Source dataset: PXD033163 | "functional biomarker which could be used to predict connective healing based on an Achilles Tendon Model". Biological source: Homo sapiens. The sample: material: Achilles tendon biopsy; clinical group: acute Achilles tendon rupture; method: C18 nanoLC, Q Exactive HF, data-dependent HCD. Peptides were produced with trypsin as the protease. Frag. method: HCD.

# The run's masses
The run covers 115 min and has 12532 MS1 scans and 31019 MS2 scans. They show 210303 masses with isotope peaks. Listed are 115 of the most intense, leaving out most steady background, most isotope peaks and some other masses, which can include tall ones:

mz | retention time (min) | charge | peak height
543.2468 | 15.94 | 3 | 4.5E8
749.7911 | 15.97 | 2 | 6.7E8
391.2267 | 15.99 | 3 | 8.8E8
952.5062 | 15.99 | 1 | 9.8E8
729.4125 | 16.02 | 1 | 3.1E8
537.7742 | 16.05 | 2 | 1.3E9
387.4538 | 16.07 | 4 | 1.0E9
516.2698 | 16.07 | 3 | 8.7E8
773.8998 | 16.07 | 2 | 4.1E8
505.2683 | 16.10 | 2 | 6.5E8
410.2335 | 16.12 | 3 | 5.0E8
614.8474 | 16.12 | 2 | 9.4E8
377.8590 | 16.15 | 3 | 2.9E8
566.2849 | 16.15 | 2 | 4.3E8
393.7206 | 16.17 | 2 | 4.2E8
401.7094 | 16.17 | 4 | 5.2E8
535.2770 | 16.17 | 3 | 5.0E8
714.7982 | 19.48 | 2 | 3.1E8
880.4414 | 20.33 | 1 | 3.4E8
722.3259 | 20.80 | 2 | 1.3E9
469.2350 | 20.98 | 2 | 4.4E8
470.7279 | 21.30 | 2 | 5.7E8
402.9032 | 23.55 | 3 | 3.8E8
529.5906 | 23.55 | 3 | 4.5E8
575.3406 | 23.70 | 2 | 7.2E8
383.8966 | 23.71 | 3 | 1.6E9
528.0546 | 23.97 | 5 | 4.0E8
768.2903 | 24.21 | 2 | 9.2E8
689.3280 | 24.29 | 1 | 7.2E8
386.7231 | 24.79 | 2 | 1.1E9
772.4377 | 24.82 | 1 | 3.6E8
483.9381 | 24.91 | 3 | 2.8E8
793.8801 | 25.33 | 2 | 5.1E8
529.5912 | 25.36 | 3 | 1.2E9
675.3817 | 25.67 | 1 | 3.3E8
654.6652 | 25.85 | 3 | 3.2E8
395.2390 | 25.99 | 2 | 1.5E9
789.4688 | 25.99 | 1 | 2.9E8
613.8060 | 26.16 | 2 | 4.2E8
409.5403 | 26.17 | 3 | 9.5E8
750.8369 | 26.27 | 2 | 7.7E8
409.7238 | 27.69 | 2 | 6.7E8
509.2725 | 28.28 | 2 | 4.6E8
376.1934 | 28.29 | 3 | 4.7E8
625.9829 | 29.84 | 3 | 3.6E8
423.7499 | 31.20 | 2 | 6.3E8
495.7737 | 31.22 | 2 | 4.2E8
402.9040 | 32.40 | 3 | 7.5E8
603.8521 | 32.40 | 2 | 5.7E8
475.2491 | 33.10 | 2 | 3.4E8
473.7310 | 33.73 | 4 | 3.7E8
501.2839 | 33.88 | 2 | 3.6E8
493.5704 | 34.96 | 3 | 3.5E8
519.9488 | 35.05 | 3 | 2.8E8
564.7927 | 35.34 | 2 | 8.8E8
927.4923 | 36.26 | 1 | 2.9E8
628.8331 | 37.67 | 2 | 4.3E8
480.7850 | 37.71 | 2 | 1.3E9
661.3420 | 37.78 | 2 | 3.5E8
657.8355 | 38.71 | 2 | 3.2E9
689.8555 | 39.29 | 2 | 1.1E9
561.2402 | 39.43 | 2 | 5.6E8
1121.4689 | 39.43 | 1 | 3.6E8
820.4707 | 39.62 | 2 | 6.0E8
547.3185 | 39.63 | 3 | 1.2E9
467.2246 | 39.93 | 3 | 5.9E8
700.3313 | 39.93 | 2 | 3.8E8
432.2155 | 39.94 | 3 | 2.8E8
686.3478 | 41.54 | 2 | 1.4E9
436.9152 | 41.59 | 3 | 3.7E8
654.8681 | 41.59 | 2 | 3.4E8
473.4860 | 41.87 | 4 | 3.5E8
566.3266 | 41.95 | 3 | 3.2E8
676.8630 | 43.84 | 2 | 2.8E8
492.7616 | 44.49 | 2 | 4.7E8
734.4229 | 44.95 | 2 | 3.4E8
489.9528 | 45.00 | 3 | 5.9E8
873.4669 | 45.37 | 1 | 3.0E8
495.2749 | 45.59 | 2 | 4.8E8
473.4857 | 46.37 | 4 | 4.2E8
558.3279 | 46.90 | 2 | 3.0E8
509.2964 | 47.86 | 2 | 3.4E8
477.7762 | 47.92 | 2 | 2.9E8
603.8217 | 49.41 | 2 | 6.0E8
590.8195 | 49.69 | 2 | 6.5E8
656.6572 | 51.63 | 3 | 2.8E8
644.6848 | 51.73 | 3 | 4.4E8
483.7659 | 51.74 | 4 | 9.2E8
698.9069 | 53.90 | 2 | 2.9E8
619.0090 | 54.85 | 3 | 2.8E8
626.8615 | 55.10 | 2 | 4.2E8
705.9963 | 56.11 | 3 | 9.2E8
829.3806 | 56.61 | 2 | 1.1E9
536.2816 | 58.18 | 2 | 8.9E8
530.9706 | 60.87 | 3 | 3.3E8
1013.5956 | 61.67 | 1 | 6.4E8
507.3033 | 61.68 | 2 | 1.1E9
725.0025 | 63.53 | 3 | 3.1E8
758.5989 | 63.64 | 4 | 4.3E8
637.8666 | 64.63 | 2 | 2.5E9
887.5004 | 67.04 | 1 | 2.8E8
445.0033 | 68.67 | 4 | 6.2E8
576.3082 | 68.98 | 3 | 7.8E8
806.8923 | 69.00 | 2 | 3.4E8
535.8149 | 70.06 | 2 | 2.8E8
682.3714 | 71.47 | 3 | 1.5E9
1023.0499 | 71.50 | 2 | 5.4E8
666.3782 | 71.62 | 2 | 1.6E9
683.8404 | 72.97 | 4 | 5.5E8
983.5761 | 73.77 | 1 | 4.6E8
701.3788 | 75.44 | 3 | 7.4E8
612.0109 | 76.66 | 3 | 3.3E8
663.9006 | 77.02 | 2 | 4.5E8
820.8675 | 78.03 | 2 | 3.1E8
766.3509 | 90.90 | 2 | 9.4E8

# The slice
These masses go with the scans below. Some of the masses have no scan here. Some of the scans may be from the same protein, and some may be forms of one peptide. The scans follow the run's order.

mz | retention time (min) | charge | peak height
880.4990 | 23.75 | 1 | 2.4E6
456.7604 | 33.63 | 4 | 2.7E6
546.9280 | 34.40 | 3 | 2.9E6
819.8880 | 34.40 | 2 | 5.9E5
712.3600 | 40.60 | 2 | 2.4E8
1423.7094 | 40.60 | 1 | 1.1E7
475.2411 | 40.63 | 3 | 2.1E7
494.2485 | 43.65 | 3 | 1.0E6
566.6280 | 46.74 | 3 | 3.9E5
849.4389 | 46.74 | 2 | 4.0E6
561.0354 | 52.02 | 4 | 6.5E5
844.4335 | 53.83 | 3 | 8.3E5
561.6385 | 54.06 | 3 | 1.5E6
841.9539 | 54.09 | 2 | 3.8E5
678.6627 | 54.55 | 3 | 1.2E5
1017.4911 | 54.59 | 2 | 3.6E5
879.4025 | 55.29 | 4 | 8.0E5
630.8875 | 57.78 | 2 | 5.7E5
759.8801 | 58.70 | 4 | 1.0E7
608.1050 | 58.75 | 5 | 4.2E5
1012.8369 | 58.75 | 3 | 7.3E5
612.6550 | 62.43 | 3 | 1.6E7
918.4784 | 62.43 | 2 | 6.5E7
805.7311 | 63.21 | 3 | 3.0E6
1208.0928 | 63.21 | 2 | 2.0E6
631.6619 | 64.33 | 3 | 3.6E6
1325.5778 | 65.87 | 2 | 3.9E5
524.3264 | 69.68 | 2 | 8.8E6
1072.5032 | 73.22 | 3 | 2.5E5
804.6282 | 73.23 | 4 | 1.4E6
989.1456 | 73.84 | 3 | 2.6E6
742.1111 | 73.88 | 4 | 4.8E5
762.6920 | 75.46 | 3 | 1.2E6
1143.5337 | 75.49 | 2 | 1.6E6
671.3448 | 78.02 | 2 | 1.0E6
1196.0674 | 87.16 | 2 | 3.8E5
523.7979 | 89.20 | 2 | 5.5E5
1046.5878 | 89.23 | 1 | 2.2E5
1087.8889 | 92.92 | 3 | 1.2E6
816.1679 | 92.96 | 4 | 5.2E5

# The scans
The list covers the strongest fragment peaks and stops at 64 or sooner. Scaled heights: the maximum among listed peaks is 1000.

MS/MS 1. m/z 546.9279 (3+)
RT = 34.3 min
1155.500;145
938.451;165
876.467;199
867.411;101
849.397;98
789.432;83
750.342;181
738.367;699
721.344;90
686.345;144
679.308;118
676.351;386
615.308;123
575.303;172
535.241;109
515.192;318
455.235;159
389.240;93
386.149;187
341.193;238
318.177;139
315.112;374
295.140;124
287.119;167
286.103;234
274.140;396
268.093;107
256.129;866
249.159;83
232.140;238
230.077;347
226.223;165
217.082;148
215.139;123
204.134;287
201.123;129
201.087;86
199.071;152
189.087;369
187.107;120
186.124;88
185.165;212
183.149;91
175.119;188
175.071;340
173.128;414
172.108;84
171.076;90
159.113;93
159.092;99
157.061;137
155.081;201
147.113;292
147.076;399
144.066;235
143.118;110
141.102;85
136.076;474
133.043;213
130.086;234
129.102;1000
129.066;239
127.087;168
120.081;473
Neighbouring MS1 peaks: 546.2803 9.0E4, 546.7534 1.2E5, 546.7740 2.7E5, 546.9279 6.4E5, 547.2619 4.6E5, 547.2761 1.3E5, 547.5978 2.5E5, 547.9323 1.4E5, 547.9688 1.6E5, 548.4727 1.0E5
Assigned peaks: 129.102 (y1-H2O+), 130.086 (y1-NH3+), 133.043 (immonium C(cam)), 147.076 (a2+), 147.113 (y1+), 157.061 (b2-H2O+), 159.092 (immonium W), 175.071 (b2+), 186.124 (y2-H2O+), 187.107 (y2-NH3+), 204.134 (y2+), 256.129 (b3-H2O+), 274.140 (b3+), 315.112 (int(PGC(+57.02))), 341.193 (y3+), 386.149 (int(PGC(+57.02)A)), 455.235 (y4+), 515.192 (int(PGC(+57.02)AE)), 535.241 (int(PWNH)), 721.344 (y6-NH3+), 738.367 (y6+), 849.397 (y7-H2O+), 867.411 (y7+), 938.451 (y8+), 1155.500 (y10+)
Matches:
1. SSVLPGC(+57.02)AEPWNHGK 99%
Source protein: Immunoglobulin heavy constant alpha 1 (IGHA1, P01876)

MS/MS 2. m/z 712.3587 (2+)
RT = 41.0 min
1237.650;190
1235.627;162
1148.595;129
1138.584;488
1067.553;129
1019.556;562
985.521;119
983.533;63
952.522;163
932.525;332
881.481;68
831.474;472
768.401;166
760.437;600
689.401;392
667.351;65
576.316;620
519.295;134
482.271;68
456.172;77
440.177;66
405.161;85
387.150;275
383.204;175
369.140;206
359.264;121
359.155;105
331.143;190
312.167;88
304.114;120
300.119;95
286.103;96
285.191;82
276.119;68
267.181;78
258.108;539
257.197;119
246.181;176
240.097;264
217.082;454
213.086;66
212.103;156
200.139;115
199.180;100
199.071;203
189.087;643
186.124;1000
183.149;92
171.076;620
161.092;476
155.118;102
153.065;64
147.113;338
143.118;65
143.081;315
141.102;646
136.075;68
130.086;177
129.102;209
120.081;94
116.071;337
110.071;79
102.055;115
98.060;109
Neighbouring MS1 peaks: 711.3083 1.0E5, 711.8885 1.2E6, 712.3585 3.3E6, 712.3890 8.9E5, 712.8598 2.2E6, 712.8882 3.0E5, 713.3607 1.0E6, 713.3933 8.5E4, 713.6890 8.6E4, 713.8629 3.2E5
Assigned peaks: 102.055 (immonium E), 129.102 (y1-H2O+), 130.086 (y1-NH3+), 143.081 (int(AA)), 147.113 (y1+), 161.092 (a2+), 171.076 (b2-H2O+), 189.087 (b2+), 199.071 (int(SE-H2O)), 217.082 (int(SE)), 246.181 (y2+), 258.108 (b3-H2O+), 276.119 (b3+), 286.103 (int(SES-H2O)), 304.114 (int(SES)), 331.143 (int(LGC(+57.02))), 359.264 (y3+), 387.150 (b4-H2O+), 405.161 (b4+), 519.295 (y4+), 576.316 (y5+), 689.401 (y6+), 760.437 (y7+), 831.474 (y8+), 932.525 (y9+), 1019.556 (y10+), 1148.595 (y11+), 1235.627 (y12+)
Matches:
1. STSESTAALGC(+57.02)LVK 99%
Source protein: Immunoglobulin heavy constant gamma 2 (IGHG2, P01859) (or a close relative)

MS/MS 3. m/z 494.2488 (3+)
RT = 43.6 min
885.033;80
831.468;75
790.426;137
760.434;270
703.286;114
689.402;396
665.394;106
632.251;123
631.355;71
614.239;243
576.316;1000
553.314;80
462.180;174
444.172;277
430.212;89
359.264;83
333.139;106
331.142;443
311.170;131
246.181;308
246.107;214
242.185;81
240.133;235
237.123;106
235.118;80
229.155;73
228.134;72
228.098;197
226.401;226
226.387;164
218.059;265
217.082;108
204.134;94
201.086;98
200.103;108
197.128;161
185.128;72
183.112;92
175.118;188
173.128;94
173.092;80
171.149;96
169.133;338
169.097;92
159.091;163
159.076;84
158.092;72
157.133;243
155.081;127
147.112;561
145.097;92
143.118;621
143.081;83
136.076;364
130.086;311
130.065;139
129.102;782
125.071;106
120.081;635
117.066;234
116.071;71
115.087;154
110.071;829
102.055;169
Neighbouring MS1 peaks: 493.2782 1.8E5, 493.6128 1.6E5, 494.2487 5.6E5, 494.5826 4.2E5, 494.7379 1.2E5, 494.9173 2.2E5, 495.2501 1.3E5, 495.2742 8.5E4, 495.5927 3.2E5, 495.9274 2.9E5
Compared with scan 2, this peptide measures about 57.02 Da heavier. The peaks in common include scan 2's y1+, y2+, y3+, y5+, y6+, y7+ and y8+. Shifted by that mass: scan 2's b2+ to 246.107, b3+ to 333.139, b4+ to 462.180.
Assigned peaks: 102.055 (immonium E), 117.066 (a1+), 129.102 (y1-H2O+), 130.086 (y1-NH3+), 147.112 (y1+), 228.098 (b2-H2O+), 229.155 (y2-NH3+), 246.107 (b2+), 246.181 (y2+), 331.142 (int(LGC(+57.02))), 333.139 (b3+), 359.264 (y3+), 430.212 (int(GC(+57.02)LV)), 444.172 (b4-H2O+), 462.180 (b4+), 576.316 (y5+), 632.251 (b6-H2O+), 689.402 (y6+), 703.286 (b7-H2O+), 760.434 (y7+), 831.468 (y8+)
Matches:
1. (+57.02)-STSESTAALGC(+57.02)LVK 70%
Source protein: Immunoglobulin heavy constant gamma 2 (IGHG2, P01859) (or a close relative), if the peptide is right

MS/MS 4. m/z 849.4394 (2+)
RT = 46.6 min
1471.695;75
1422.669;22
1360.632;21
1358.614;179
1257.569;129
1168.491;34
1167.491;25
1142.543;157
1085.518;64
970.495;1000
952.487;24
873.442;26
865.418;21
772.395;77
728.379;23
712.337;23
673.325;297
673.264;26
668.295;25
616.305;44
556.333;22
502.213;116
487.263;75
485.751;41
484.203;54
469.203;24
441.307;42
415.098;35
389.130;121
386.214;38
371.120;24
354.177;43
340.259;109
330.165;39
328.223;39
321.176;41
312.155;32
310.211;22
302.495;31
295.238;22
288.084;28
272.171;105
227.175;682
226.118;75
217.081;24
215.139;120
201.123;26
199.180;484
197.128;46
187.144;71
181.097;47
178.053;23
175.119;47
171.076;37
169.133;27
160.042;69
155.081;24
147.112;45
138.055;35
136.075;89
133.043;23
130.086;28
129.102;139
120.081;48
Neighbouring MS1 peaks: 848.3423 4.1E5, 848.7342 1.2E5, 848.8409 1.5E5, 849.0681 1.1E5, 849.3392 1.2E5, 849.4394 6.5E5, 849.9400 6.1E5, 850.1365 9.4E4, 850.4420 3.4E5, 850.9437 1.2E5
Assigned peaks: 175.119 (y1+), 187.144 (int(LT-CO)), 197.128 (int(LT-H2O)), 199.180 (a2+), 201.123 (int(TV)), 215.139 (int(LT)), 217.081 (int(TD)), 227.175 (b2+), 272.171 (y2+), 288.084 (int(DGD)), 310.211 (int(LLT-H2O)), 312.155 (int(LTD-H2O)), 328.223 (int(LLT)), 330.165 (int(LTD)), 340.259 (b3+), 386.214 (y3+), 389.130 (int(TDGD)), 441.307 (b4+), 485.751 (y9++), 487.263 (y4+), 556.333 (b5+), 616.305 (y5+), 673.325 (y6+), 728.379 (b7+), 772.395 (y7+), 873.442 (y8+), 952.487 (y9-H2O+), 970.495 (y9+), 1085.518 (y10+), 1142.543 (y11+), 1257.569 (y12+), 1358.614 (y13+), 1471.695 (y14+)
Matches:
1. ILLTDGDPTVGETNPR 99%
Source protein: Inter-alpha-trypsin inhibitor heavy chain H4 (ITIH4, Q14624)

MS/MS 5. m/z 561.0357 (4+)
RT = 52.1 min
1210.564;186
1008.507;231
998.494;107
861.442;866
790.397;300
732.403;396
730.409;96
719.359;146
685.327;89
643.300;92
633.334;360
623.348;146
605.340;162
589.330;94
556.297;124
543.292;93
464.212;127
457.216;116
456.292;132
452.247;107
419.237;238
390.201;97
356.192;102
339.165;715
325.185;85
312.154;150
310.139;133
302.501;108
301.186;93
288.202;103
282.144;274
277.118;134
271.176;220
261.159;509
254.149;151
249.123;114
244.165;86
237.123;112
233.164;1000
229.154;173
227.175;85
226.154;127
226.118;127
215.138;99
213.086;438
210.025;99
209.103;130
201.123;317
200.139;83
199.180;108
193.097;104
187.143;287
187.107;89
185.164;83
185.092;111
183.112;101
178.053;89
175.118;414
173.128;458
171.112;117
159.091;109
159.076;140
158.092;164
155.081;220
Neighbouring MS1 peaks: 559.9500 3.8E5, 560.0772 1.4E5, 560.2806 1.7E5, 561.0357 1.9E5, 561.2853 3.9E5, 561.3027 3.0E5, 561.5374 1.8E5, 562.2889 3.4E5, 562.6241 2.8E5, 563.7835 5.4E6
Assigned peaks: 158.092 (a1+), 175.118 (y1+), 271.176 (a2+), 282.144 (b2-NH3+), 310.139 (int(PPD)), 312.154 (int(PDV)), 325.185 (int(GLPG)), 339.165 (b3-NH3+), 356.192 (b3+), 419.237 (y3+), 452.247 (b4-NH3+), 464.212 (int(PGPPD)), 556.297 (y4+), 605.340 (b6-H2O+), 623.348 (b6+), 719.359 (y5+), 790.397 (y6+), 861.442 (y7+), 998.494 (y8+), 1210.564 (y10+)
Matches:
1. (+57.02)-QLGLPGPPDVPDHAAYHPFR 60%
Source protein: Inter-alpha-trypsin inhibitor heavy chain H4 (ITIH4, Q14624), if the peptide is right

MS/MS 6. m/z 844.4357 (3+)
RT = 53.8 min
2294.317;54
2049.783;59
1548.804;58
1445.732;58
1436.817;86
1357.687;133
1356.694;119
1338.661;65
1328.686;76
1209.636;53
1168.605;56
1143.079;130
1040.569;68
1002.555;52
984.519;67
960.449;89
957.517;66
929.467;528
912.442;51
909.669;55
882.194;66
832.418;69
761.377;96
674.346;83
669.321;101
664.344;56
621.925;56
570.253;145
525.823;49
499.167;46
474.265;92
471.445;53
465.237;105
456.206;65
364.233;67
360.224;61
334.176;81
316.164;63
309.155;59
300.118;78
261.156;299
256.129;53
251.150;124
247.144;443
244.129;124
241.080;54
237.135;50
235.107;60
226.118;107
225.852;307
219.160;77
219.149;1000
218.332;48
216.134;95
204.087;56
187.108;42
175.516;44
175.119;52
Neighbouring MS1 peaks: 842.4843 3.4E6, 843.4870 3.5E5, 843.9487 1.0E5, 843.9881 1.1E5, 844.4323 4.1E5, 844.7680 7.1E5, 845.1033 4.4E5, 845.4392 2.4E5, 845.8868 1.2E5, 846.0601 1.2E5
Assigned peaks: 219.149 (a2+), 235.107 (int(FS)), 244.129 (y2-NH3+), 247.144 (b2+), 256.129 (int(PAS)), 261.156 (y2+), 316.164 (b3-H2O+), 334.176 (b3+), 360.224 (y3+), 456.206 (int(PASAE)), 465.237 (y9++), 474.265 (y4+), 570.253 (int(PASAEN)), 674.346 (y6+), 761.377 (y7+), 832.418 (y8+), 912.442 (y9-NH3+), 929.467 (y9+), 984.519 (y18++), 1143.079 (y21++)
Matches:
1. VFSTEATQWRPSLVPASAENVNK 90%
Source protein: Inter-alpha-trypsin inhibitor heavy chain H4 (ITIH4, Q14624)

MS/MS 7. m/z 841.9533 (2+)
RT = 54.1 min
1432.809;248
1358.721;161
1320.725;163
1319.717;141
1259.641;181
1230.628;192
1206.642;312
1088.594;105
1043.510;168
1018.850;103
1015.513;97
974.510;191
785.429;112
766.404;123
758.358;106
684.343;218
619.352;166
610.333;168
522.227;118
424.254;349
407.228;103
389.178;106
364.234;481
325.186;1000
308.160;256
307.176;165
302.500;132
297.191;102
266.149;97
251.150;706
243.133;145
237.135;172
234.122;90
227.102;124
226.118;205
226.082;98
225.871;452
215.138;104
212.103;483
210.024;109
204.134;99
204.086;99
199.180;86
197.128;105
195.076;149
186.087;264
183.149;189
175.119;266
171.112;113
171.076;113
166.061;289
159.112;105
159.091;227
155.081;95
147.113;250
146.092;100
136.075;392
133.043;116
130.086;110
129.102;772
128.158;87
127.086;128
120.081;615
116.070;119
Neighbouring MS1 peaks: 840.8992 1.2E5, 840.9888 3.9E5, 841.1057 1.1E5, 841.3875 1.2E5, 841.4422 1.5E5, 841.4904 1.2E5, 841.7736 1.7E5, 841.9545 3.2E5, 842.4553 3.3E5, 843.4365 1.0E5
Assigned peaks: 159.091 (immonium W), 195.076 (b2-NH3+), 212.103 (b2+), 297.191 (a3+), 307.176 (b3-H2O+), 308.160 (b3-NH3+), 325.186 (b3+), 407.228 (b4-NH3+), 424.254 (b4+), 610.333 (b5+), 684.343 (b12++), 766.404 (y7+), 974.510 (y9+), 1230.628 (b11+), 1259.641 (y11+), 1358.721 (y12+)
Matches:
1. NPLVWVHASPEHVVV 99%
Source protein: Inter-alpha-trypsin inhibitor heavy chain H4 (ITIH4, Q14624)

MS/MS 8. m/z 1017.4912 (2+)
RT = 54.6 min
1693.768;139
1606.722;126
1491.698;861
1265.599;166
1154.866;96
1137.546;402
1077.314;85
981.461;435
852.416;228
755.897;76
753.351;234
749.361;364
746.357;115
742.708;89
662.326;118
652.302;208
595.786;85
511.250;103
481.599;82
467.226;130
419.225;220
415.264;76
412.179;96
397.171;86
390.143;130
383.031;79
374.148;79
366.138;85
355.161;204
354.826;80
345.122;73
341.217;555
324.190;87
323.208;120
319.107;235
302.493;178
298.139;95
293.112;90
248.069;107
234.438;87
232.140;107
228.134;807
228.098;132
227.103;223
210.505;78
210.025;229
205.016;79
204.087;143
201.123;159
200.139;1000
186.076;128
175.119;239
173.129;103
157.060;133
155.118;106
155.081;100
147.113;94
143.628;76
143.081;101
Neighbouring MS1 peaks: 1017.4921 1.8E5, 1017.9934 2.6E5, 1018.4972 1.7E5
Assigned peaks: 173.129 (int(LS-CO)), 175.119 (y1+), 200.139 (a2+), 201.123 (int(LS)), 227.103 (int(PE)), 228.134 (b2+), 293.112 (int(YE)), 323.208 (b3-H2O+), 324.190 (b3-NH3+), 341.217 (b3+), 355.161 (int(PEQ)), 412.179 (int(PEQG)), 467.226 (y3+), 511.250 (int(PEQGV)), 652.302 (y5+), 746.357 (y13++), 753.351 (y6+), 852.416 (y7+), 981.461 (y8+), 1137.546 (y10+), 1265.599 (y11+), 1491.698 (y13+), 1606.722 (y14+), 1693.768 (y15+)
Matches:
1. NLLSDPEQGVEVTGQYER 99%
Source protein: Inter-alpha-trypsin inhibitor heavy chain H4 (ITIH4, Q14624)

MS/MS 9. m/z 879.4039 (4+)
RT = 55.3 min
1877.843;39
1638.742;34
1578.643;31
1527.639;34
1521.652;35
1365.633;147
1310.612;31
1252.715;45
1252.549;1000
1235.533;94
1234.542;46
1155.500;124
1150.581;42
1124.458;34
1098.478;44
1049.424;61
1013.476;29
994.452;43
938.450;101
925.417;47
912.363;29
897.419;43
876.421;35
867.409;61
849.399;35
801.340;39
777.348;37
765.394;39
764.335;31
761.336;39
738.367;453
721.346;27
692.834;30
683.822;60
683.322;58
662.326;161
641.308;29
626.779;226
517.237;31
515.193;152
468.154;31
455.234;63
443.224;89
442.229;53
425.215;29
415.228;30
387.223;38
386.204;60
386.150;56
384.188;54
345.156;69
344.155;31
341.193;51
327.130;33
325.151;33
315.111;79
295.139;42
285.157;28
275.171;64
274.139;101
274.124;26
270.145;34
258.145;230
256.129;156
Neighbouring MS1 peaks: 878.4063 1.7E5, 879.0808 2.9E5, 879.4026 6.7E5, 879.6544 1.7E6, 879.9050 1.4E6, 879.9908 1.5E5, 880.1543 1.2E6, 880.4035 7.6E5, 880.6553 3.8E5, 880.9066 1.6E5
Relative to scan 1, the neutral mass is about 1875.82 Da heavier. Recurring here: that scan's y3+, y4+, y6+, y7+, y8+ and y10+.
Assigned peaks: 256.129 (int(SVS-H2O)), 258.145 (b3+), 274.124 (int(LC(+57.02))), 274.139 (int(SVS)), 285.157 (int(VQG)), 315.111 (int(PGC(+57.02))), 341.193 (y3+), 386.150 (int(PGC(+57.02)A)), 386.204 (b4+), 387.223 (int(SSVL)), 415.228 (a5+), 425.215 (b5-H2O+), 443.224 (b5+), 455.234 (y4+), 468.154 (int(GC(+57.02)YS)), 515.193 (int(PGC(+57.02)AE)), 626.779 (y11++), 641.308 (y5+), 683.322 (y12++), 683.822 (y12++ isotope), 721.346 (y6-NH3+), 738.367 (y6+), 764.335 (b14++), 849.399 (y7-H2O+), 867.409 (y7+), 938.450 (y8+), 1098.478 (y9+), 1150.581 (b11+), 1155.500 (y10+), 1234.542 (y11-H2O+), 1235.533 (y11-NH3+), 1252.549 (y11+), 1310.612 (b12+), 1365.633 (y12+)
Matches:
1. SAVQGPPERDLC(+57.02)GC(+57.02)YSVSSVLPGC(+57.02)AEPWNHGK 99%
Source protein: Immunoglobulin heavy constant alpha 1 (IGHA1, P01876)

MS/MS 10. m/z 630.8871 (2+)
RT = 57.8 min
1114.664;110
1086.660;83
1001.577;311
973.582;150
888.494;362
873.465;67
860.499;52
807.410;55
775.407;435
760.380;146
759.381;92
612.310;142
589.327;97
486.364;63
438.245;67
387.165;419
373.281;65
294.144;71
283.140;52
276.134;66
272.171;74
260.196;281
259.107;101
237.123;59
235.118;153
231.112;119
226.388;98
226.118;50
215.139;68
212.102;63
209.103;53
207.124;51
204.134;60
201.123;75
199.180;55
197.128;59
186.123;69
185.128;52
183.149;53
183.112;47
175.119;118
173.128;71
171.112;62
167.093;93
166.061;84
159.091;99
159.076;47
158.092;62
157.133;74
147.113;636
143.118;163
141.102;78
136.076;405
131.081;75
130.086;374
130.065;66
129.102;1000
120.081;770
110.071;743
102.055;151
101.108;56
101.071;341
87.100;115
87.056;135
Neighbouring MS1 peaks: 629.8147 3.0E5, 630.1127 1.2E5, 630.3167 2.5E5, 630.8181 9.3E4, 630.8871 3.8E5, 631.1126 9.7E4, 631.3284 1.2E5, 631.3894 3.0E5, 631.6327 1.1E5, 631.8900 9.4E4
Assigned peaks: 101.108 (immonium K), 102.055 (immonium E), 129.102 (y1-H2O+), 130.086 (y1-NH3+), 136.076 (immonium Y), 147.113 (y1+), 260.196 (y2+), 373.281 (y3+), 486.364 (y4+), 775.407 (b6+), 860.499 (a7+), 888.494 (b7+), 973.582 (a8+), 1001.577 (b8+), 1086.660 (a9+), 1114.664 (b9+)
Matches:
1. (+57.02)-RLGVYELLLK 20%
2. RLGVYE(+57.02)LLLK 10%
Source protein: Inter-alpha-trypsin inhibitor heavy chain H4 (ITIH4, Q14624), if the peptide is right

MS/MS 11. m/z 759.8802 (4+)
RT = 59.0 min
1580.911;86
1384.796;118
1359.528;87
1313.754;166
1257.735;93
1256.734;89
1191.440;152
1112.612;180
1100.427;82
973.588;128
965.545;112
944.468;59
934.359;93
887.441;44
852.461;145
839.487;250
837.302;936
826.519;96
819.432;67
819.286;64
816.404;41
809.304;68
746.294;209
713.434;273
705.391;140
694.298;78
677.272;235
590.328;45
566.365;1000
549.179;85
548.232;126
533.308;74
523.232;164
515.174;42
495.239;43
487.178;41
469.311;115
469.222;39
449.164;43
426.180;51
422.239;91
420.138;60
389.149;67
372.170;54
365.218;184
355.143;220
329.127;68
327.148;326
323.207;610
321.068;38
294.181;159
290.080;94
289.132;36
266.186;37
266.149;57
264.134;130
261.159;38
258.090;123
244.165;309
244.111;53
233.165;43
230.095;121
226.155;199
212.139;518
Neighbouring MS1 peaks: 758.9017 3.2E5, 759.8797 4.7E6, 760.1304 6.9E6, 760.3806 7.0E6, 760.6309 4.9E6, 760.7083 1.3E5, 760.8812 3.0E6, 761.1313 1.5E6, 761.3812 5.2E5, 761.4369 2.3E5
Assigned peaks: 226.155 (y2-H2O+), 230.095 (int(C(+57.02)P-CO)), 233.165 (int(FL-CO)), 244.165 (y2+), 258.090 (int(C(+57.02)P)), 261.159 (int(FL)), 266.149 (int(PAP)), 289.132 (b2+), 290.080 (int(EC(+57.02))), 294.181 (int(PPV)), 321.068 (int(C(+57.02)C(+57.02))), 323.207 (int(PPK)), 329.127 (int(C(+57.02)PA)), 355.143 (int(C(+57.02)PP)), 365.218 (int(APPV)), 389.149 (int(C(+57.02)VE)), 420.138 (int(C(+57.02)C(+57.02)V)), 422.239 (int(PPVAG)), 426.180 (int(PC(+57.02)PA)), 449.164 (b3+), 469.311 (y4+), 515.174 (int(C(+57.02)PPC(+57.02))), 523.232 (int(PPC(+57.02)PA)), 533.308 (int(PAPPVA)), 548.232 (b4+), 549.179 (int(C(+57.02)C(+57.02)VE)), 566.365 (y5+), 677.272 (b5+), 713.434 (y6+), 809.304 (a6+), 819.286 (b6-H2O+), 826.519 (y7+), 837.302 (b6+), 839.487 (y16++), 934.359 (b7+), 973.588 (y8+), 1191.440 (b9+), 1256.734 (y11+), 1257.735 (y11+ isotope), 1313.754 (y12+), 1359.528 (b11+), 1384.796 (y13+), 1580.911 (y15+)
Matches:
1. KC(+57.02)C(+57.02)VEC(+57.02)PPC(+57.02)PAPPVAGPSVFLFPPKPK 99%
Source protein: Immunoglobulin heavy constant gamma 2 (IGHG2, P01859)

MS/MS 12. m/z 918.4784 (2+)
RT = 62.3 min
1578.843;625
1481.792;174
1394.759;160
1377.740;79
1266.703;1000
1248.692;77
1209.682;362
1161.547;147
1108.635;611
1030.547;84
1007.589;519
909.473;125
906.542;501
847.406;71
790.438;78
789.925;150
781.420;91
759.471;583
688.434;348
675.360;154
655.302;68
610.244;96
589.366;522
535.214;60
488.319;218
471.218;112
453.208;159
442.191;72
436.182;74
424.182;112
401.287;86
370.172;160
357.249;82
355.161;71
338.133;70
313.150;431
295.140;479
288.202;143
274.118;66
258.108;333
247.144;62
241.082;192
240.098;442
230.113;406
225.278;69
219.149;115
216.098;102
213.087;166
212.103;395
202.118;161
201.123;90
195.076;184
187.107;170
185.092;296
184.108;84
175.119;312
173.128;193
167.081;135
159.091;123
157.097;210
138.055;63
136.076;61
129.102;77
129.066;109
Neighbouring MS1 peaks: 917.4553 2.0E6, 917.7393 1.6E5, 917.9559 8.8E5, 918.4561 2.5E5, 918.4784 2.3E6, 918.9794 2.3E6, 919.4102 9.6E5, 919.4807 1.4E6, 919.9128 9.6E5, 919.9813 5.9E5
Assigned peaks: 157.097 (int(PS-CO)), 167.081 (int(PS-H2O)), 173.128 (int(VT-CO)), 175.119 (y1+), 185.092 (int(PS)), 201.123 (int(VT)), 216.098 (int(SQ)), 230.113 (a2+), 240.098 (b2-H2O+), 241.082 (b2-NH3+), 258.108 (b2+), 288.202 (y2+), 295.140 (int(PSQ-H2O)), 313.150 (int(PSQ)), 338.133 (b3-NH3+), 355.161 (b3+), 370.172 (int(PSQG)), 401.287 (y3+), 424.182 (b4-H2O+), 442.191 (b4+), 471.218 (int(PSQGT)), 488.319 (y4+), 589.366 (y5+), 610.244 (b6-NH3+), 688.434 (y6+), 759.471 (y7+), 781.420 (y15-NH3++), 789.925 (y15++), 906.542 (y8+), 909.473 (p-H2O++), 1007.589 (y9+), 1108.635 (y10+), 1209.682 (y11+), 1248.692 (y12-H2O+), 1266.703 (y12+), 1377.740 (y13-NH3+), 1394.759 (y13+), 1481.792 (y14+), 1578.843 (y15+)
Matches:
1. QEPSQGTTTFAVTSILR 99%
Source protein: Immunoglobulin heavy constant alpha 1 (IGHA1, P01876)

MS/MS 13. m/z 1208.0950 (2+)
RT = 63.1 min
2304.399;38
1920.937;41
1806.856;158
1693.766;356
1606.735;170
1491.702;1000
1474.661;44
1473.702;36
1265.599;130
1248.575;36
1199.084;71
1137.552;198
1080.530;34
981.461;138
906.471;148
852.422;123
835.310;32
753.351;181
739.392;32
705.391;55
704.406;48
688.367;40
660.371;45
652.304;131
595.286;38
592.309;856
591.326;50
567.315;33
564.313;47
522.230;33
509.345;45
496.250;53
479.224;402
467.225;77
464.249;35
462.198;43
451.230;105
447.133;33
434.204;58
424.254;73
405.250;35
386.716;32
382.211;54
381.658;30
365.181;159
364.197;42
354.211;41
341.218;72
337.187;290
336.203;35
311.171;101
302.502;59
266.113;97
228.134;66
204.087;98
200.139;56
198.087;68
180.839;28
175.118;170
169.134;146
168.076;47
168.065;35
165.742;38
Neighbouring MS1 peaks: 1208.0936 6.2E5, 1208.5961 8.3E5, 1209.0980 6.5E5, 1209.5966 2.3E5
Relative to scan 8, the neutral mass is about 381.21 Da heavier. The peaks in common include scan 8's y6+, y7+, y8+, y10+, y11+, y13+, y14+ and y15+.
Assigned peaks: 168.076 (b2-H2O+), 175.118 (y1+), 200.139 (int(NL-CO)), 228.134 (int(NL)), 266.113 (b3-NH3+), 311.171 (int(PVN)), 341.218 (int(NLL)), 354.211 (a4+), 364.197 (b4-H2O+), 365.181 (b4-NH3+), 382.211 (b4+), 424.254 (int(PVNL)), 467.225 (y3+), 479.224 (b5-NH3+), 496.250 (b5+), 591.326 (b6-H2O+), 592.309 (b6-NH3+), 595.286 (y4+), 652.304 (y5+), 704.406 (b7-H2O+), 705.391 (b7-NH3+), 753.351 (y6+), 852.422 (y7+), 906.471 (b9-H2O+), 981.461 (y8+), 1080.530 (y9+), 1137.552 (y10+), 1199.084 (p-H2O++), 1248.575 (y11-NH3+), 1265.599 (y11+), 1473.702 (y13-H2O+), 1491.702 (y13+), 1606.735 (y14+), 1693.766 (y15+), 1806.856 (y16+)
Matches:
1. QGPVNLLSDPEQGVEVTGQYER 99%
Source protein: Inter-alpha-trypsin inhibitor heavy chain H4 (ITIH4, Q14624)

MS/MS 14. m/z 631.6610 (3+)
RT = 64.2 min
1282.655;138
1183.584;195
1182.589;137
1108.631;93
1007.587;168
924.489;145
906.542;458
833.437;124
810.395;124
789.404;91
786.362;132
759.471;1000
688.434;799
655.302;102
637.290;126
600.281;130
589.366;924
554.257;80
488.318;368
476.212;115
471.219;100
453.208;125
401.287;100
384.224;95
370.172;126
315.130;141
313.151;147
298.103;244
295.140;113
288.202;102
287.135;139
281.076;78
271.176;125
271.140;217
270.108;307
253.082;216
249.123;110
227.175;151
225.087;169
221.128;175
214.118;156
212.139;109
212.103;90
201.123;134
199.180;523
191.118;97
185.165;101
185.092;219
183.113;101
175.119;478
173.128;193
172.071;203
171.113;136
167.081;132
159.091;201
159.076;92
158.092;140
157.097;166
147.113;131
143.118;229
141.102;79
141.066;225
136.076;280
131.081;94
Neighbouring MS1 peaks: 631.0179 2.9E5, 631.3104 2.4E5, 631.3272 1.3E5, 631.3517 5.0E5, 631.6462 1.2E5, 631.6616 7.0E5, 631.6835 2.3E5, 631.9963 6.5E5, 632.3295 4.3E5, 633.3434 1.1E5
Against scan 12, the neutral mass is about 57.02 Da heavier. Recurring here: that scan's y3+, y4+, y5+, y6+, y7+, y8+, y9+ and y10+. Shifted by that mass: that scan's b2+ to 315.130.
Assigned peaks: 131.081 (int(GT-CO)), 141.066 (int(GT-H2O)), 143.118 (int(AV-CO)), 157.097 (int(PS-CO)), 158.092 (a1+), 159.076 (int(GT)), 167.081 (int(PS-H2O)), 171.113 (int(AV)), 173.128 (int(VT-CO)), 175.119 (y1+), 183.113 (int(VT-H2O)), 185.092 (int(PS)), 199.180 (int(IL-CO)), 201.123 (int(VT)), 221.128 (int(TF-CO)), 227.175 (int(IL)), 249.123 (int(TF)), 271.176 (y2-NH3+), 287.135 (a2+), 288.202 (y2+), 295.140 (int(PSQ-H2O)), 298.103 (b2-NH3+), 313.151 (int(PSQ)), 315.130 (b2+), 370.172 (int(PSQG)), 401.287 (y3+), 471.219 (int(PSQGT)), 488.318 (y4+), 589.366 (y5+), 688.434 (y6+), 759.471 (y7+), 906.542 (y8+), 1007.587 (y9+), 1108.631 (y10+)
Matches:
1. (+57.02)-QEPSQGTTTFAVTSILR 65%
2. QE(+57.02)PSQGTTTFAVTSILR 5%
Source protein: Immunoglobulin heavy constant alpha 1 (IGHA1, P01876), if the peptide is right

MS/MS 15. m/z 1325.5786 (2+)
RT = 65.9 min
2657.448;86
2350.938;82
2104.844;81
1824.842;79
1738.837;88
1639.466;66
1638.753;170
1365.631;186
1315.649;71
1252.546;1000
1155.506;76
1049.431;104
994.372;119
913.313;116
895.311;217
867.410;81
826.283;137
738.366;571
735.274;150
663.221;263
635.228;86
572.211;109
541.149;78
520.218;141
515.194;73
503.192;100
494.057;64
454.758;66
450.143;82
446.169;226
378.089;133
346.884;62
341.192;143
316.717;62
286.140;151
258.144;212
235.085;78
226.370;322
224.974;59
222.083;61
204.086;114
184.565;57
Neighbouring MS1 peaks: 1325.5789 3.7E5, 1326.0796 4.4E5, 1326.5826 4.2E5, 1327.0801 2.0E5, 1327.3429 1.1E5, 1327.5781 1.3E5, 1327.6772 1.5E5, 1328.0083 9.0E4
Against scan 9, the neutral mass is about 864.44 Da lighter. Shared peaks include scan 9's y3+, y6+, y7+, y10+, y11+ and y12+. Shifted by that mass: that scan's b11+ to 286.140 (b2+ here), b12+ to 446.169 (b3+ here).
Assigned peaks: 258.144 (a2+), 286.140 (b2+), 341.192 (y3+), 378.089 (int(C(+57.02)GC(+57.02))), 446.169 (b3+), 503.192 (b4+), 515.194 (int(PGC(+57.02)AE)), 541.149 (int(C(+57.02)GC(+57.02)Y)), 635.228 (a5+), 663.221 (b5+), 738.366 (y6+), 826.283 (b6+), 867.410 (y7+), 895.311 (b7-H2O+), 913.313 (b7+), 994.372 (b8-H2O+), 1155.506 (y10+), 1252.546 (y11+), 1365.631 (y12+), 1638.753 (y15+), 1824.842 (y17+)
Matches:
1. (+57.02)-DLC(+57.02)GC(+57.02)YSVSSVLPGC(+57.02)AEPWNHGK 75%
Source protein: Immunoglobulin heavy constant alpha 1 (IGHA1, P01876), if the peptide is right

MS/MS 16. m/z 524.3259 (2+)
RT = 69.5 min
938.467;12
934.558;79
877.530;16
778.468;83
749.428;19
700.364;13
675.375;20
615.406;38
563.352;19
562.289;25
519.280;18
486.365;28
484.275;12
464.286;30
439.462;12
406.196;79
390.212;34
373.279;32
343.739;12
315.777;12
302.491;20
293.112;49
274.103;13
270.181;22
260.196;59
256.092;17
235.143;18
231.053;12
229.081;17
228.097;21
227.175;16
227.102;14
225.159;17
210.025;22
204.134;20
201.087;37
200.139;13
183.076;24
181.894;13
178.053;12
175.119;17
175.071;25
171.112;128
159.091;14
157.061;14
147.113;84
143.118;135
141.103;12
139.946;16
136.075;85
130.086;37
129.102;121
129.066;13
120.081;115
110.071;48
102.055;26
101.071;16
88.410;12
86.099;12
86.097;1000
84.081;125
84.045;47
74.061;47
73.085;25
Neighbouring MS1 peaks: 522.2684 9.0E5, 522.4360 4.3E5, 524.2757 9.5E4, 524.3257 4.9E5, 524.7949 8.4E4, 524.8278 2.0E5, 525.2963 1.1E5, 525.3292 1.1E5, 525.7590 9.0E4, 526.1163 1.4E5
Assigned peaks: 84.045 (immonium E-H2O), 84.081 (immonium K-NH3), 86.097 (immonium L/I), 102.055 (immonium E), 129.102 (y1-H2O+), 130.086 (y1-NH3+), 136.075 (immonium Y), 143.118 (a2+), 147.113 (y1+), 171.112 (b2+), 227.175 (int(LL)), 260.196 (y2+), 270.181 (b3+), 293.112 (int(YE)), 373.279 (y3+), 406.196 (int(YEL)), 486.365 (y4+), 519.280 (int(YELL)), 562.289 (b5+), 615.406 (y5+), 675.375 (b6+), 778.468 (y6+), 877.530 (y7+), 934.558 (y8+)
Matches:
1. LGVYELLLK 99%
Source protein: Inter-alpha-trypsin inhibitor heavy chain H4 (ITIH4, Q14624)

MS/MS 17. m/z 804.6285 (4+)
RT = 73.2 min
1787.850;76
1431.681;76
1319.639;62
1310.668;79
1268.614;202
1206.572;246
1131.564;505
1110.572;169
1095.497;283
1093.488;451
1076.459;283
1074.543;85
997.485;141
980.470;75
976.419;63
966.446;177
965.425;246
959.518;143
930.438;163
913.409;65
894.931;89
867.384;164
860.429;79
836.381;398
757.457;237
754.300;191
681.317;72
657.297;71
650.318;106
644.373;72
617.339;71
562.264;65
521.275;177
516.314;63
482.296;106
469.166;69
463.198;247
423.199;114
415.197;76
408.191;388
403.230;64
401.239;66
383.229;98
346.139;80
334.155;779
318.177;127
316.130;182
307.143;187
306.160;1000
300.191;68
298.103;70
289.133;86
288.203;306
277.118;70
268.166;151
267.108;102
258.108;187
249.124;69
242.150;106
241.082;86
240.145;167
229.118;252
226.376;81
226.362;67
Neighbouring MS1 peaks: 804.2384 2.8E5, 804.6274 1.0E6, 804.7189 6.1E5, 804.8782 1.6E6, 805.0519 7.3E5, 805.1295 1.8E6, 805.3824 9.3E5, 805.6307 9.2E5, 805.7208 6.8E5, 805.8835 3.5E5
Assigned peaks: 288.203 (y2+), 300.191 (int(VIS)), 306.160 (a2+), 334.155 (b2+), 403.230 (y3+), 415.197 (int(WEV)), 423.199 (int(HGID)), 463.198 (b3+), 469.166 (int(SDEH)), 516.314 (y4+), 562.264 (b4+), 644.373 (y5+), 657.297 (int(PTGTYH)), 757.457 (y6+), 959.518 (y8+), 1074.543 (y9+), 1131.564 (y10+), 1268.614 (y11+), 1431.681 (y12+), 1787.850 (y16+)
Matches:
1. FWEVISDEHGIDPTGTYHGDSDLQLDRI 99%
Source protein: Tubulin beta chain (TUBB, P07437)

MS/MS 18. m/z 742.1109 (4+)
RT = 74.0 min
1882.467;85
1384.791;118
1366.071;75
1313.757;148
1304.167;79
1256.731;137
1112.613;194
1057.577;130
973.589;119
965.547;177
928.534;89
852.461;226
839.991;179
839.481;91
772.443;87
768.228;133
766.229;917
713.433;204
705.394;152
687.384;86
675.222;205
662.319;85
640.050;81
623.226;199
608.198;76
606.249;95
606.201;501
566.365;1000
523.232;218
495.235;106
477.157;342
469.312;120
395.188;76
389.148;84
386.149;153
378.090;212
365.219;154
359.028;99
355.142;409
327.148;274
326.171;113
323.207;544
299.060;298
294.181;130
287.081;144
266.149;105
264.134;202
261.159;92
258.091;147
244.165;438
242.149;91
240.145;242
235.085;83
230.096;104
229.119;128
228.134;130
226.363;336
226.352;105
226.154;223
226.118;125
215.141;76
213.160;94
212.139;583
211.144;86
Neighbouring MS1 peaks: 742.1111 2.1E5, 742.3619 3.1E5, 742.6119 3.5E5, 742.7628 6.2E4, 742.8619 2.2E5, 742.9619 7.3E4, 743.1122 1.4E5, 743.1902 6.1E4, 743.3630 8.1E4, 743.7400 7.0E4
Compared with scan 11, this peptide measures about 71.08 Da lighter. The peaks in common include that scan's y4+, y5+, y6+, y8+, y11+, y12+, y13+ and y16++. Shifted by that mass: that scan's b3+ to 378.090 (b2+ here), b4+ to 477.157 (b3+ here), b5+ to 606.201 (b4+ here), b6+ to 766.229 (b5+ here).
Assigned peaks: 226.118 (int(AGP)), 226.154 (y2-H2O+), 228.134 (int(VAG)), 244.165 (y2+), 266.149 (int(PAP)), 294.181 (int(PPV)), 323.207 (int(PPK)), 355.142 (int(C(+57.02)PP)), 365.219 (int(APPV)), 378.090 (b2+), 389.148 (int(C(+57.02)VE)), 469.312 (y4+), 477.157 (b3+), 523.232 (int(PPC(+57.02)PA)), 566.365 (y5+), 606.201 (b4+), 713.433 (y6+), 766.229 (b5+), 839.481 (y16++), 973.589 (y8+), 1256.731 (y11+), 1313.757 (y12+), 1384.791 (y13+)
Matches:
1. (+57.02)-C(+57.02)C(+57.02)VEC(+57.02)PPC(+57.02)PAPPVAGPSVFLFPPKPK 90%
Source protein: Immunoglobulin heavy constant gamma 2 (IGHG2, P01859)

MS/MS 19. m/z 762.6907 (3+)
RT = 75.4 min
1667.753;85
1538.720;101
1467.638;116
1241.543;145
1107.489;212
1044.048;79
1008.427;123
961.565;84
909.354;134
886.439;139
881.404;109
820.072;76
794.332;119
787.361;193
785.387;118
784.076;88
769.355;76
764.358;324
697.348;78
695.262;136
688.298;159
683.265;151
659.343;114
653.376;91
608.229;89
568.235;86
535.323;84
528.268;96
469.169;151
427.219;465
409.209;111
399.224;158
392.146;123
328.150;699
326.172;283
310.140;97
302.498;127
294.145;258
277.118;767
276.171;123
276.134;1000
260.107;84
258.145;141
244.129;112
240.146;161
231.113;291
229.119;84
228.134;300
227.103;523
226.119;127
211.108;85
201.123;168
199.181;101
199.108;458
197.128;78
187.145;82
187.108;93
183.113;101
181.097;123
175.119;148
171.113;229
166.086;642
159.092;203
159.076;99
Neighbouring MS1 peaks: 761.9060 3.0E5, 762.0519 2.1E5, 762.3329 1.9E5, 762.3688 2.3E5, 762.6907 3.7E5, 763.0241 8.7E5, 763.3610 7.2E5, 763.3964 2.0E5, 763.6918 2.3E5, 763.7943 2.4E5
Assigned peaks: 166.086 (y1+), 171.113 (a2+), 181.097 (b2-H2O+), 199.108 (b2+), 276.134 (y2-H2O+), 277.118 (y2-NH3+), 294.145 (y2+), 310.140 (b3-H2O+), 326.172 (int(PEV)), 328.150 (b3+), 399.224 (a4+), 409.209 (b4-H2O+), 427.219 (b4+), 469.169 (int(SHED)), 528.268 (b5+), 688.298 (b6+), 769.355 (b7-H2O+), 787.361 (b7+), 886.439 (b8+), 1667.753 (b15+)
Matches:
1. TPEVTC(+57.02)VVVDVSHEDPEVQF 99%
Source protein: Immunoglobulin heavy constant gamma 2 (IGHG2, P01859) (or a close relative)

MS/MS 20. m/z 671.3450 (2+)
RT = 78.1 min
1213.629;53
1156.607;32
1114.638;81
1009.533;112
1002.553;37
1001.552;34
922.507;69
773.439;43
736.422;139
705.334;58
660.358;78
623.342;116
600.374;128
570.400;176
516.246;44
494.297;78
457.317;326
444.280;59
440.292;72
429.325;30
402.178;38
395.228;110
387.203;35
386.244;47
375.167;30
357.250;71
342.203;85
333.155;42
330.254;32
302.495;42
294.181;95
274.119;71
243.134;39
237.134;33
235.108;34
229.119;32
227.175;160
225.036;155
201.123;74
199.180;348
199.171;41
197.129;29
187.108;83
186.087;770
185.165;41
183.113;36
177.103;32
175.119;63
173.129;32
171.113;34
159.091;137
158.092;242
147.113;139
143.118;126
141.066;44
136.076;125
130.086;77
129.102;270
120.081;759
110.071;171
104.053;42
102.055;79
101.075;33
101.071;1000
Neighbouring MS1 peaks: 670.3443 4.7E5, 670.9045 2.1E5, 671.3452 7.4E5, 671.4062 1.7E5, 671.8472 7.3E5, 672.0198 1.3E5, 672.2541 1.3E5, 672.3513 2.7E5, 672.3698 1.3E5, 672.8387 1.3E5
Assigned peaks: 101.071 (a1+), 102.055 (immonium E), 120.081 (immonium F), 129.102 (y1-H2O+), 130.086 (y1-NH3+), 147.113 (y1+), 158.092 (a2+), 159.091 (immonium W), 173.129 (int(VT-CO)), 183.113 (int(VT-H2O)), 186.087 (b2+), 201.123 (int(VT)), 229.119 (int(EV)), 235.108 (int(FS)), 243.134 (int(IE)), 274.119 (int(SW)), 294.181 (y2+), 333.155 (b3+), 342.203 (int(IEV)), 387.203 (int(SWI)), 395.228 (y3+), 402.178 (b4-H2O+), 494.297 (y4+), 516.246 (int(SWIE)), 623.342 (y5+), 736.422 (y6+), 922.507 (y7+), 1009.533 (y8+), 1156.607 (y9+), 1213.629 (y10+)
Matches:
1. (+57.02)-AGFSWIEVTFK 85%
Source protein: Inter-alpha-trypsin inhibitor heavy chain H4 (ITIH4, Q14624)

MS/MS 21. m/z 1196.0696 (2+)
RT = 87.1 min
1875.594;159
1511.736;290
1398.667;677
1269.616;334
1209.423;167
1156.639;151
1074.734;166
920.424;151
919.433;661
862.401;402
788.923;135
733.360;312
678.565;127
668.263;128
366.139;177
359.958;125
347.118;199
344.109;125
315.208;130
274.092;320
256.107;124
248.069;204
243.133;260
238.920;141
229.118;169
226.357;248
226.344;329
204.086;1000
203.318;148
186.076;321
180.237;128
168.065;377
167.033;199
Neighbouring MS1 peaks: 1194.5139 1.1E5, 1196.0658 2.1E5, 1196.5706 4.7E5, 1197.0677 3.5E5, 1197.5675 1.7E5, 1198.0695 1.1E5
Assigned peaks: 243.133 (y2-H2O+), 733.360 (b5+), 862.401 (b6+), 919.433 (b7+), 1269.616 (b11+), 1398.667 (b12+), 1511.736 (b13+)
Matches:
1. (+57.02)-RLDYQEGPPGVEISC(+57.02)WSVEL 35%
Source protein: Inter-alpha-trypsin inhibitor heavy chain H4 (ITIH4, Q14624), if the peptide is right

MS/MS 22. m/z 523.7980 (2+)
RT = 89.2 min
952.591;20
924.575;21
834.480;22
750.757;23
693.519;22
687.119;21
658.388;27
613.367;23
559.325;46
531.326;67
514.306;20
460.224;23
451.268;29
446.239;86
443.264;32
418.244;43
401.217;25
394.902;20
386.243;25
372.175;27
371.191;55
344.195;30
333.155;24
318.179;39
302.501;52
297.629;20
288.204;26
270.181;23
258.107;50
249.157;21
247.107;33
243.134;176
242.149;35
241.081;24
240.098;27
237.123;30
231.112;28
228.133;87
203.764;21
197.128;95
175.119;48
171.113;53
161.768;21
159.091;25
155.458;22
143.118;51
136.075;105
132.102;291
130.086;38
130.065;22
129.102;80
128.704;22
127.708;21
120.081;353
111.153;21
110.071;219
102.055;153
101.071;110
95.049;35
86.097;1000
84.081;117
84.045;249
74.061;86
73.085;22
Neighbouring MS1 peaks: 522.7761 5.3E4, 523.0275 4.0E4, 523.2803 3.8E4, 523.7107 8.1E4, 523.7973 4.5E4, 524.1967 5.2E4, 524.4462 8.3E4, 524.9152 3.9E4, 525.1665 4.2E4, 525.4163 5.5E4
Assigned peaks: 84.045 (immonium E-H2O), 86.097 (immonium L/I), 101.071 (immonium Q), 102.055 (immonium E), 120.081 (immonium F), 132.102 (y1+), 143.118 (a2+), 171.113 (b2+), 228.133 (int(VQ)), 240.098 (int(QE-H2O)), 242.149 (int(AGL)), 243.134 (y2-H2O+), 258.107 (int(QE)), 270.181 (int(GLV)), 318.179 (b3+), 333.155 (int(GFAG)), 371.191 (y3-H2O+), 372.175 (y3-NH3+), 418.244 (a5+), 446.239 (b5+), 531.326 (a6+), 559.325 (b6+), 658.388 (b7+)
Matches:
1. LGFAGLVQEI 99%
Source protein: T-complex protein 1 subunit epsilon (CCT5, P48643)

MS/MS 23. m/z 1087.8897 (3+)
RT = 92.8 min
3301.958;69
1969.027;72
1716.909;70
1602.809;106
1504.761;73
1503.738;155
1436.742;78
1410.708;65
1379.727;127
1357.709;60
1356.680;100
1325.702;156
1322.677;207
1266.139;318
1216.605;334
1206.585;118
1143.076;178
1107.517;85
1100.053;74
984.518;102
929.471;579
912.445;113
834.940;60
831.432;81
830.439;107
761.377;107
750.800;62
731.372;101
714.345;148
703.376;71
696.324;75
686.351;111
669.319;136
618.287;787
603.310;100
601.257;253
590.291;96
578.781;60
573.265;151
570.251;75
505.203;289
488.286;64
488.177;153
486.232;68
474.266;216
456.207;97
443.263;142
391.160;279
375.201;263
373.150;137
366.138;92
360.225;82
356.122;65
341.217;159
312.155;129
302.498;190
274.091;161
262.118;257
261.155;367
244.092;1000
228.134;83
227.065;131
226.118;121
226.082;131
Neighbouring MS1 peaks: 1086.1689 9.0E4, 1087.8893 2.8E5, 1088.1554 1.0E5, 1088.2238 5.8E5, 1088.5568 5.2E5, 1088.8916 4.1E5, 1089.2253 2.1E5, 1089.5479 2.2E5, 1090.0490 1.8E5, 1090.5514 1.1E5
Compared with scan 6, this peptide measures about 730.36 Da heavier. Recurring here: scan 6's y2+, y3+, y4+, y7+, y9+, y18++ and y21++.
Assigned peaks: 226.082 (b2-H2O+), 227.065 (b2-NH3+), 228.134 (int(NL)), 244.092 (b2+), 261.155 (y2+), 262.118 (int(FN)), 341.217 (int(NLI)), 360.225 (y3+), 373.150 (b3-H2O+), 375.201 (int(FNL)), 391.160 (b3+), 456.207 (int(PASAE)), 474.266 (y4+), 488.177 (b4-NH3+), 488.286 (int(FNLI)), 505.203 (b4+), 570.251 (int(PASAEN)), 590.291 (a5+), 601.257 (b5-NH3+), 603.310 (y5+), 618.287 (b5+), 703.376 (a6+), 714.345 (b6-NH3+), 731.372 (b6+), 761.377 (y7+), 830.439 (b7+), 912.445 (y9-NH3+), 929.471 (y9+), 984.518 (y18++), 1143.076 (y21++), 1216.605 (y22++), 1266.139 (y23++), 1322.677 (y24++), 1325.702 (y13+)
Matches:
1. DQFNLIVFSTEATQWRPSLVPASAENVNK 99%
Source protein: Inter-alpha-trypsin inhibitor heavy chain H4 (ITIH4, Q14624)

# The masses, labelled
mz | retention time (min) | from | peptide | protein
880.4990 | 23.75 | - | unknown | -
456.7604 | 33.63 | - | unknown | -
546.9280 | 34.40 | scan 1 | SSVLPGC(+57.02)AEPWNHGK | IGHA1
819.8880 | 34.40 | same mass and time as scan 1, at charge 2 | SSVLPGC(+57.02)AEPWNHGK | IGHA1
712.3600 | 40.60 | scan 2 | STSESTAALGC(+57.02)LVK | IGHG2 (or a close relative)
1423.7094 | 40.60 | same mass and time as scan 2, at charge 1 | STSESTAALGC(+57.02)LVK | IGHG2 (or a close relative)
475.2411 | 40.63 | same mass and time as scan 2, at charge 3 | STSESTAALGC(+57.02)LVK | IGHG2 (or a close relative)
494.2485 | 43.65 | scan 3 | (+57.02)-STSESTAALGC(+57.02)LVK (uncertain) | IGHG2 (or a close relative), if the peptide is right
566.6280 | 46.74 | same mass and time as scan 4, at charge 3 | ILLTDGDPTVGETNPR | ITIH4
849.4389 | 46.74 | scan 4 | ILLTDGDPTVGETNPR | ITIH4
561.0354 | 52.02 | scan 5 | (+57.02)-QLGLPGPPDVPDHAAYHPFR (uncertain) | ITIH4, if the peptide is right
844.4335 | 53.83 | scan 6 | VFSTEATQWRPSLVPASAENVNK | ITIH4
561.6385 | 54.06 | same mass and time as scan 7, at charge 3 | NPLVWVHASPEHVVV | ITIH4
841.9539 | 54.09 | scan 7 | NPLVWVHASPEHVVV | ITIH4
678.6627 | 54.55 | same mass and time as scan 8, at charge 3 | NLLSDPEQGVEVTGQYER | ITIH4
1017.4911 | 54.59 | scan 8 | NLLSDPEQGVEVTGQYER | ITIH4
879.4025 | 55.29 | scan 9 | SAVQGPPERDLC(+57.02)GC(+57.02)YSVSSVLPGC(+57.02)AEPWNHGK | IGHA1
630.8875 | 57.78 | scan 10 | (+57.02)-RLGVYELLLK (only a guess) | ITIH4, if the peptide is right
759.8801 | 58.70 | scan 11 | KC(+57.02)C(+57.02)VEC(+57.02)PPC(+57.02)PAPPVAGPSVFLFPPKPK | IGHG2
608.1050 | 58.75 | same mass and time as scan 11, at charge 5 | KC(+57.02)C(+57.02)VEC(+57.02)PPC(+57.02)PAPPVAGPSVFLFPPKPK | IGHG2
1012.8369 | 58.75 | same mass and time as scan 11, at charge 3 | KC(+57.02)C(+57.02)VEC(+57.02)PPC(+57.02)PAPPVAGPSVFLFPPKPK | IGHG2
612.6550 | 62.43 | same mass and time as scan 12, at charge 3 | QEPSQGTTTFAVTSILR | IGHA1
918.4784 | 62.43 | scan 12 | QEPSQGTTTFAVTSILR | IGHA1
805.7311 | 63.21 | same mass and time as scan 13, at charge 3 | QGPVNLLSDPEQGVEVTGQYER | ITIH4
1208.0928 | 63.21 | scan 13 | QGPVNLLSDPEQGVEVTGQYER | ITIH4
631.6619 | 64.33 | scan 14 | (+57.02)-QEPSQGTTTFAVTSILR (uncertain) | IGHA1, if the peptide is right
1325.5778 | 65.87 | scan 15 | (+57.02)-DLC(+57.02)GC(+57.02)YSVSSVLPGC(+57.02)AEPWNHGK (uncertain) | IGHA1, if the peptide is right
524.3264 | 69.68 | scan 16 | LGVYELLLK | ITIH4
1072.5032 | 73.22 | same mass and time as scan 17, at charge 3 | FWEVISDEHGIDPTGTYHGDSDLQLDRI | TUBB
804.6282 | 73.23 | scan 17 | FWEVISDEHGIDPTGTYHGDSDLQLDRI | TUBB
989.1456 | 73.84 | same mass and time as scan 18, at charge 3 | (+57.02)-C(+57.02)C(+57.02)VEC(+57.02)PPC(+57.02)PAPPVAGPSVFLFPPKPK | IGHG2
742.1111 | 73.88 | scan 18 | (+57.02)-C(+57.02)C(+57.02)VEC(+57.02)PPC(+57.02)PAPPVAGPSVFLFPPKPK | IGHG2
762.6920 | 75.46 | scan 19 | TPEVTC(+57.02)VVVDVSHEDPEVQF | IGHG2 (or a close relative)
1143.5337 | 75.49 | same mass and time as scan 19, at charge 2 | TPEVTC(+57.02)VVVDVSHEDPEVQF | IGHG2 (or a close relative)
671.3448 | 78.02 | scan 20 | (+57.02)-AGFSWIEVTFK | ITIH4
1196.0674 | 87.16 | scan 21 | (+57.02)-RLDYQEGPPGVEISC(+57.02)WSVEL (only a guess) | ITIH4, if the peptide is right
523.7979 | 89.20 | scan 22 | LGFAGLVQEI | CCT5
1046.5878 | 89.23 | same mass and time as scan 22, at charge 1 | LGFAGLVQEI | CCT5
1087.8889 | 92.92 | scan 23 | DQFNLIVFSTEATQWRPSLVPASAENVNK | ITIH4
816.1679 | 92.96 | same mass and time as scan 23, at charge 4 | DQFNLIVFSTEATQWRPSLVPASAENVNK | ITIH4

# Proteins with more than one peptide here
- Scans 1, 9 and 12: 3 peptides of Immunoglobulin heavy constant alpha 1 (IGHA1, P01876). These scans cover residues 169-200 and 283-299 of its 398 residues. Scans 14 and 15 may belong here too.
- Scans 2, 11, 18 and 19: 4 peptides of Immunoglobulin heavy constant gamma 2 (IGHG2, P01859). These scans cover residues 17-30, 101-127 and 135-154 of its 395 residues. 2 of the peptides could also come from a close relative. Scan 3 may belong here too.
- Scans 4, 6, 7, 8, 13, 16, 20 and 23: 8 peptides of Inter-alpha-trypsin inhibitor heavy chain H4 (ITIH4, Q14624). These scans cover residues 154-162, 308-336, 381-396, 754-775 and 778-803 of its 930 residues. Scans 5, 10 and 21 may belong here too.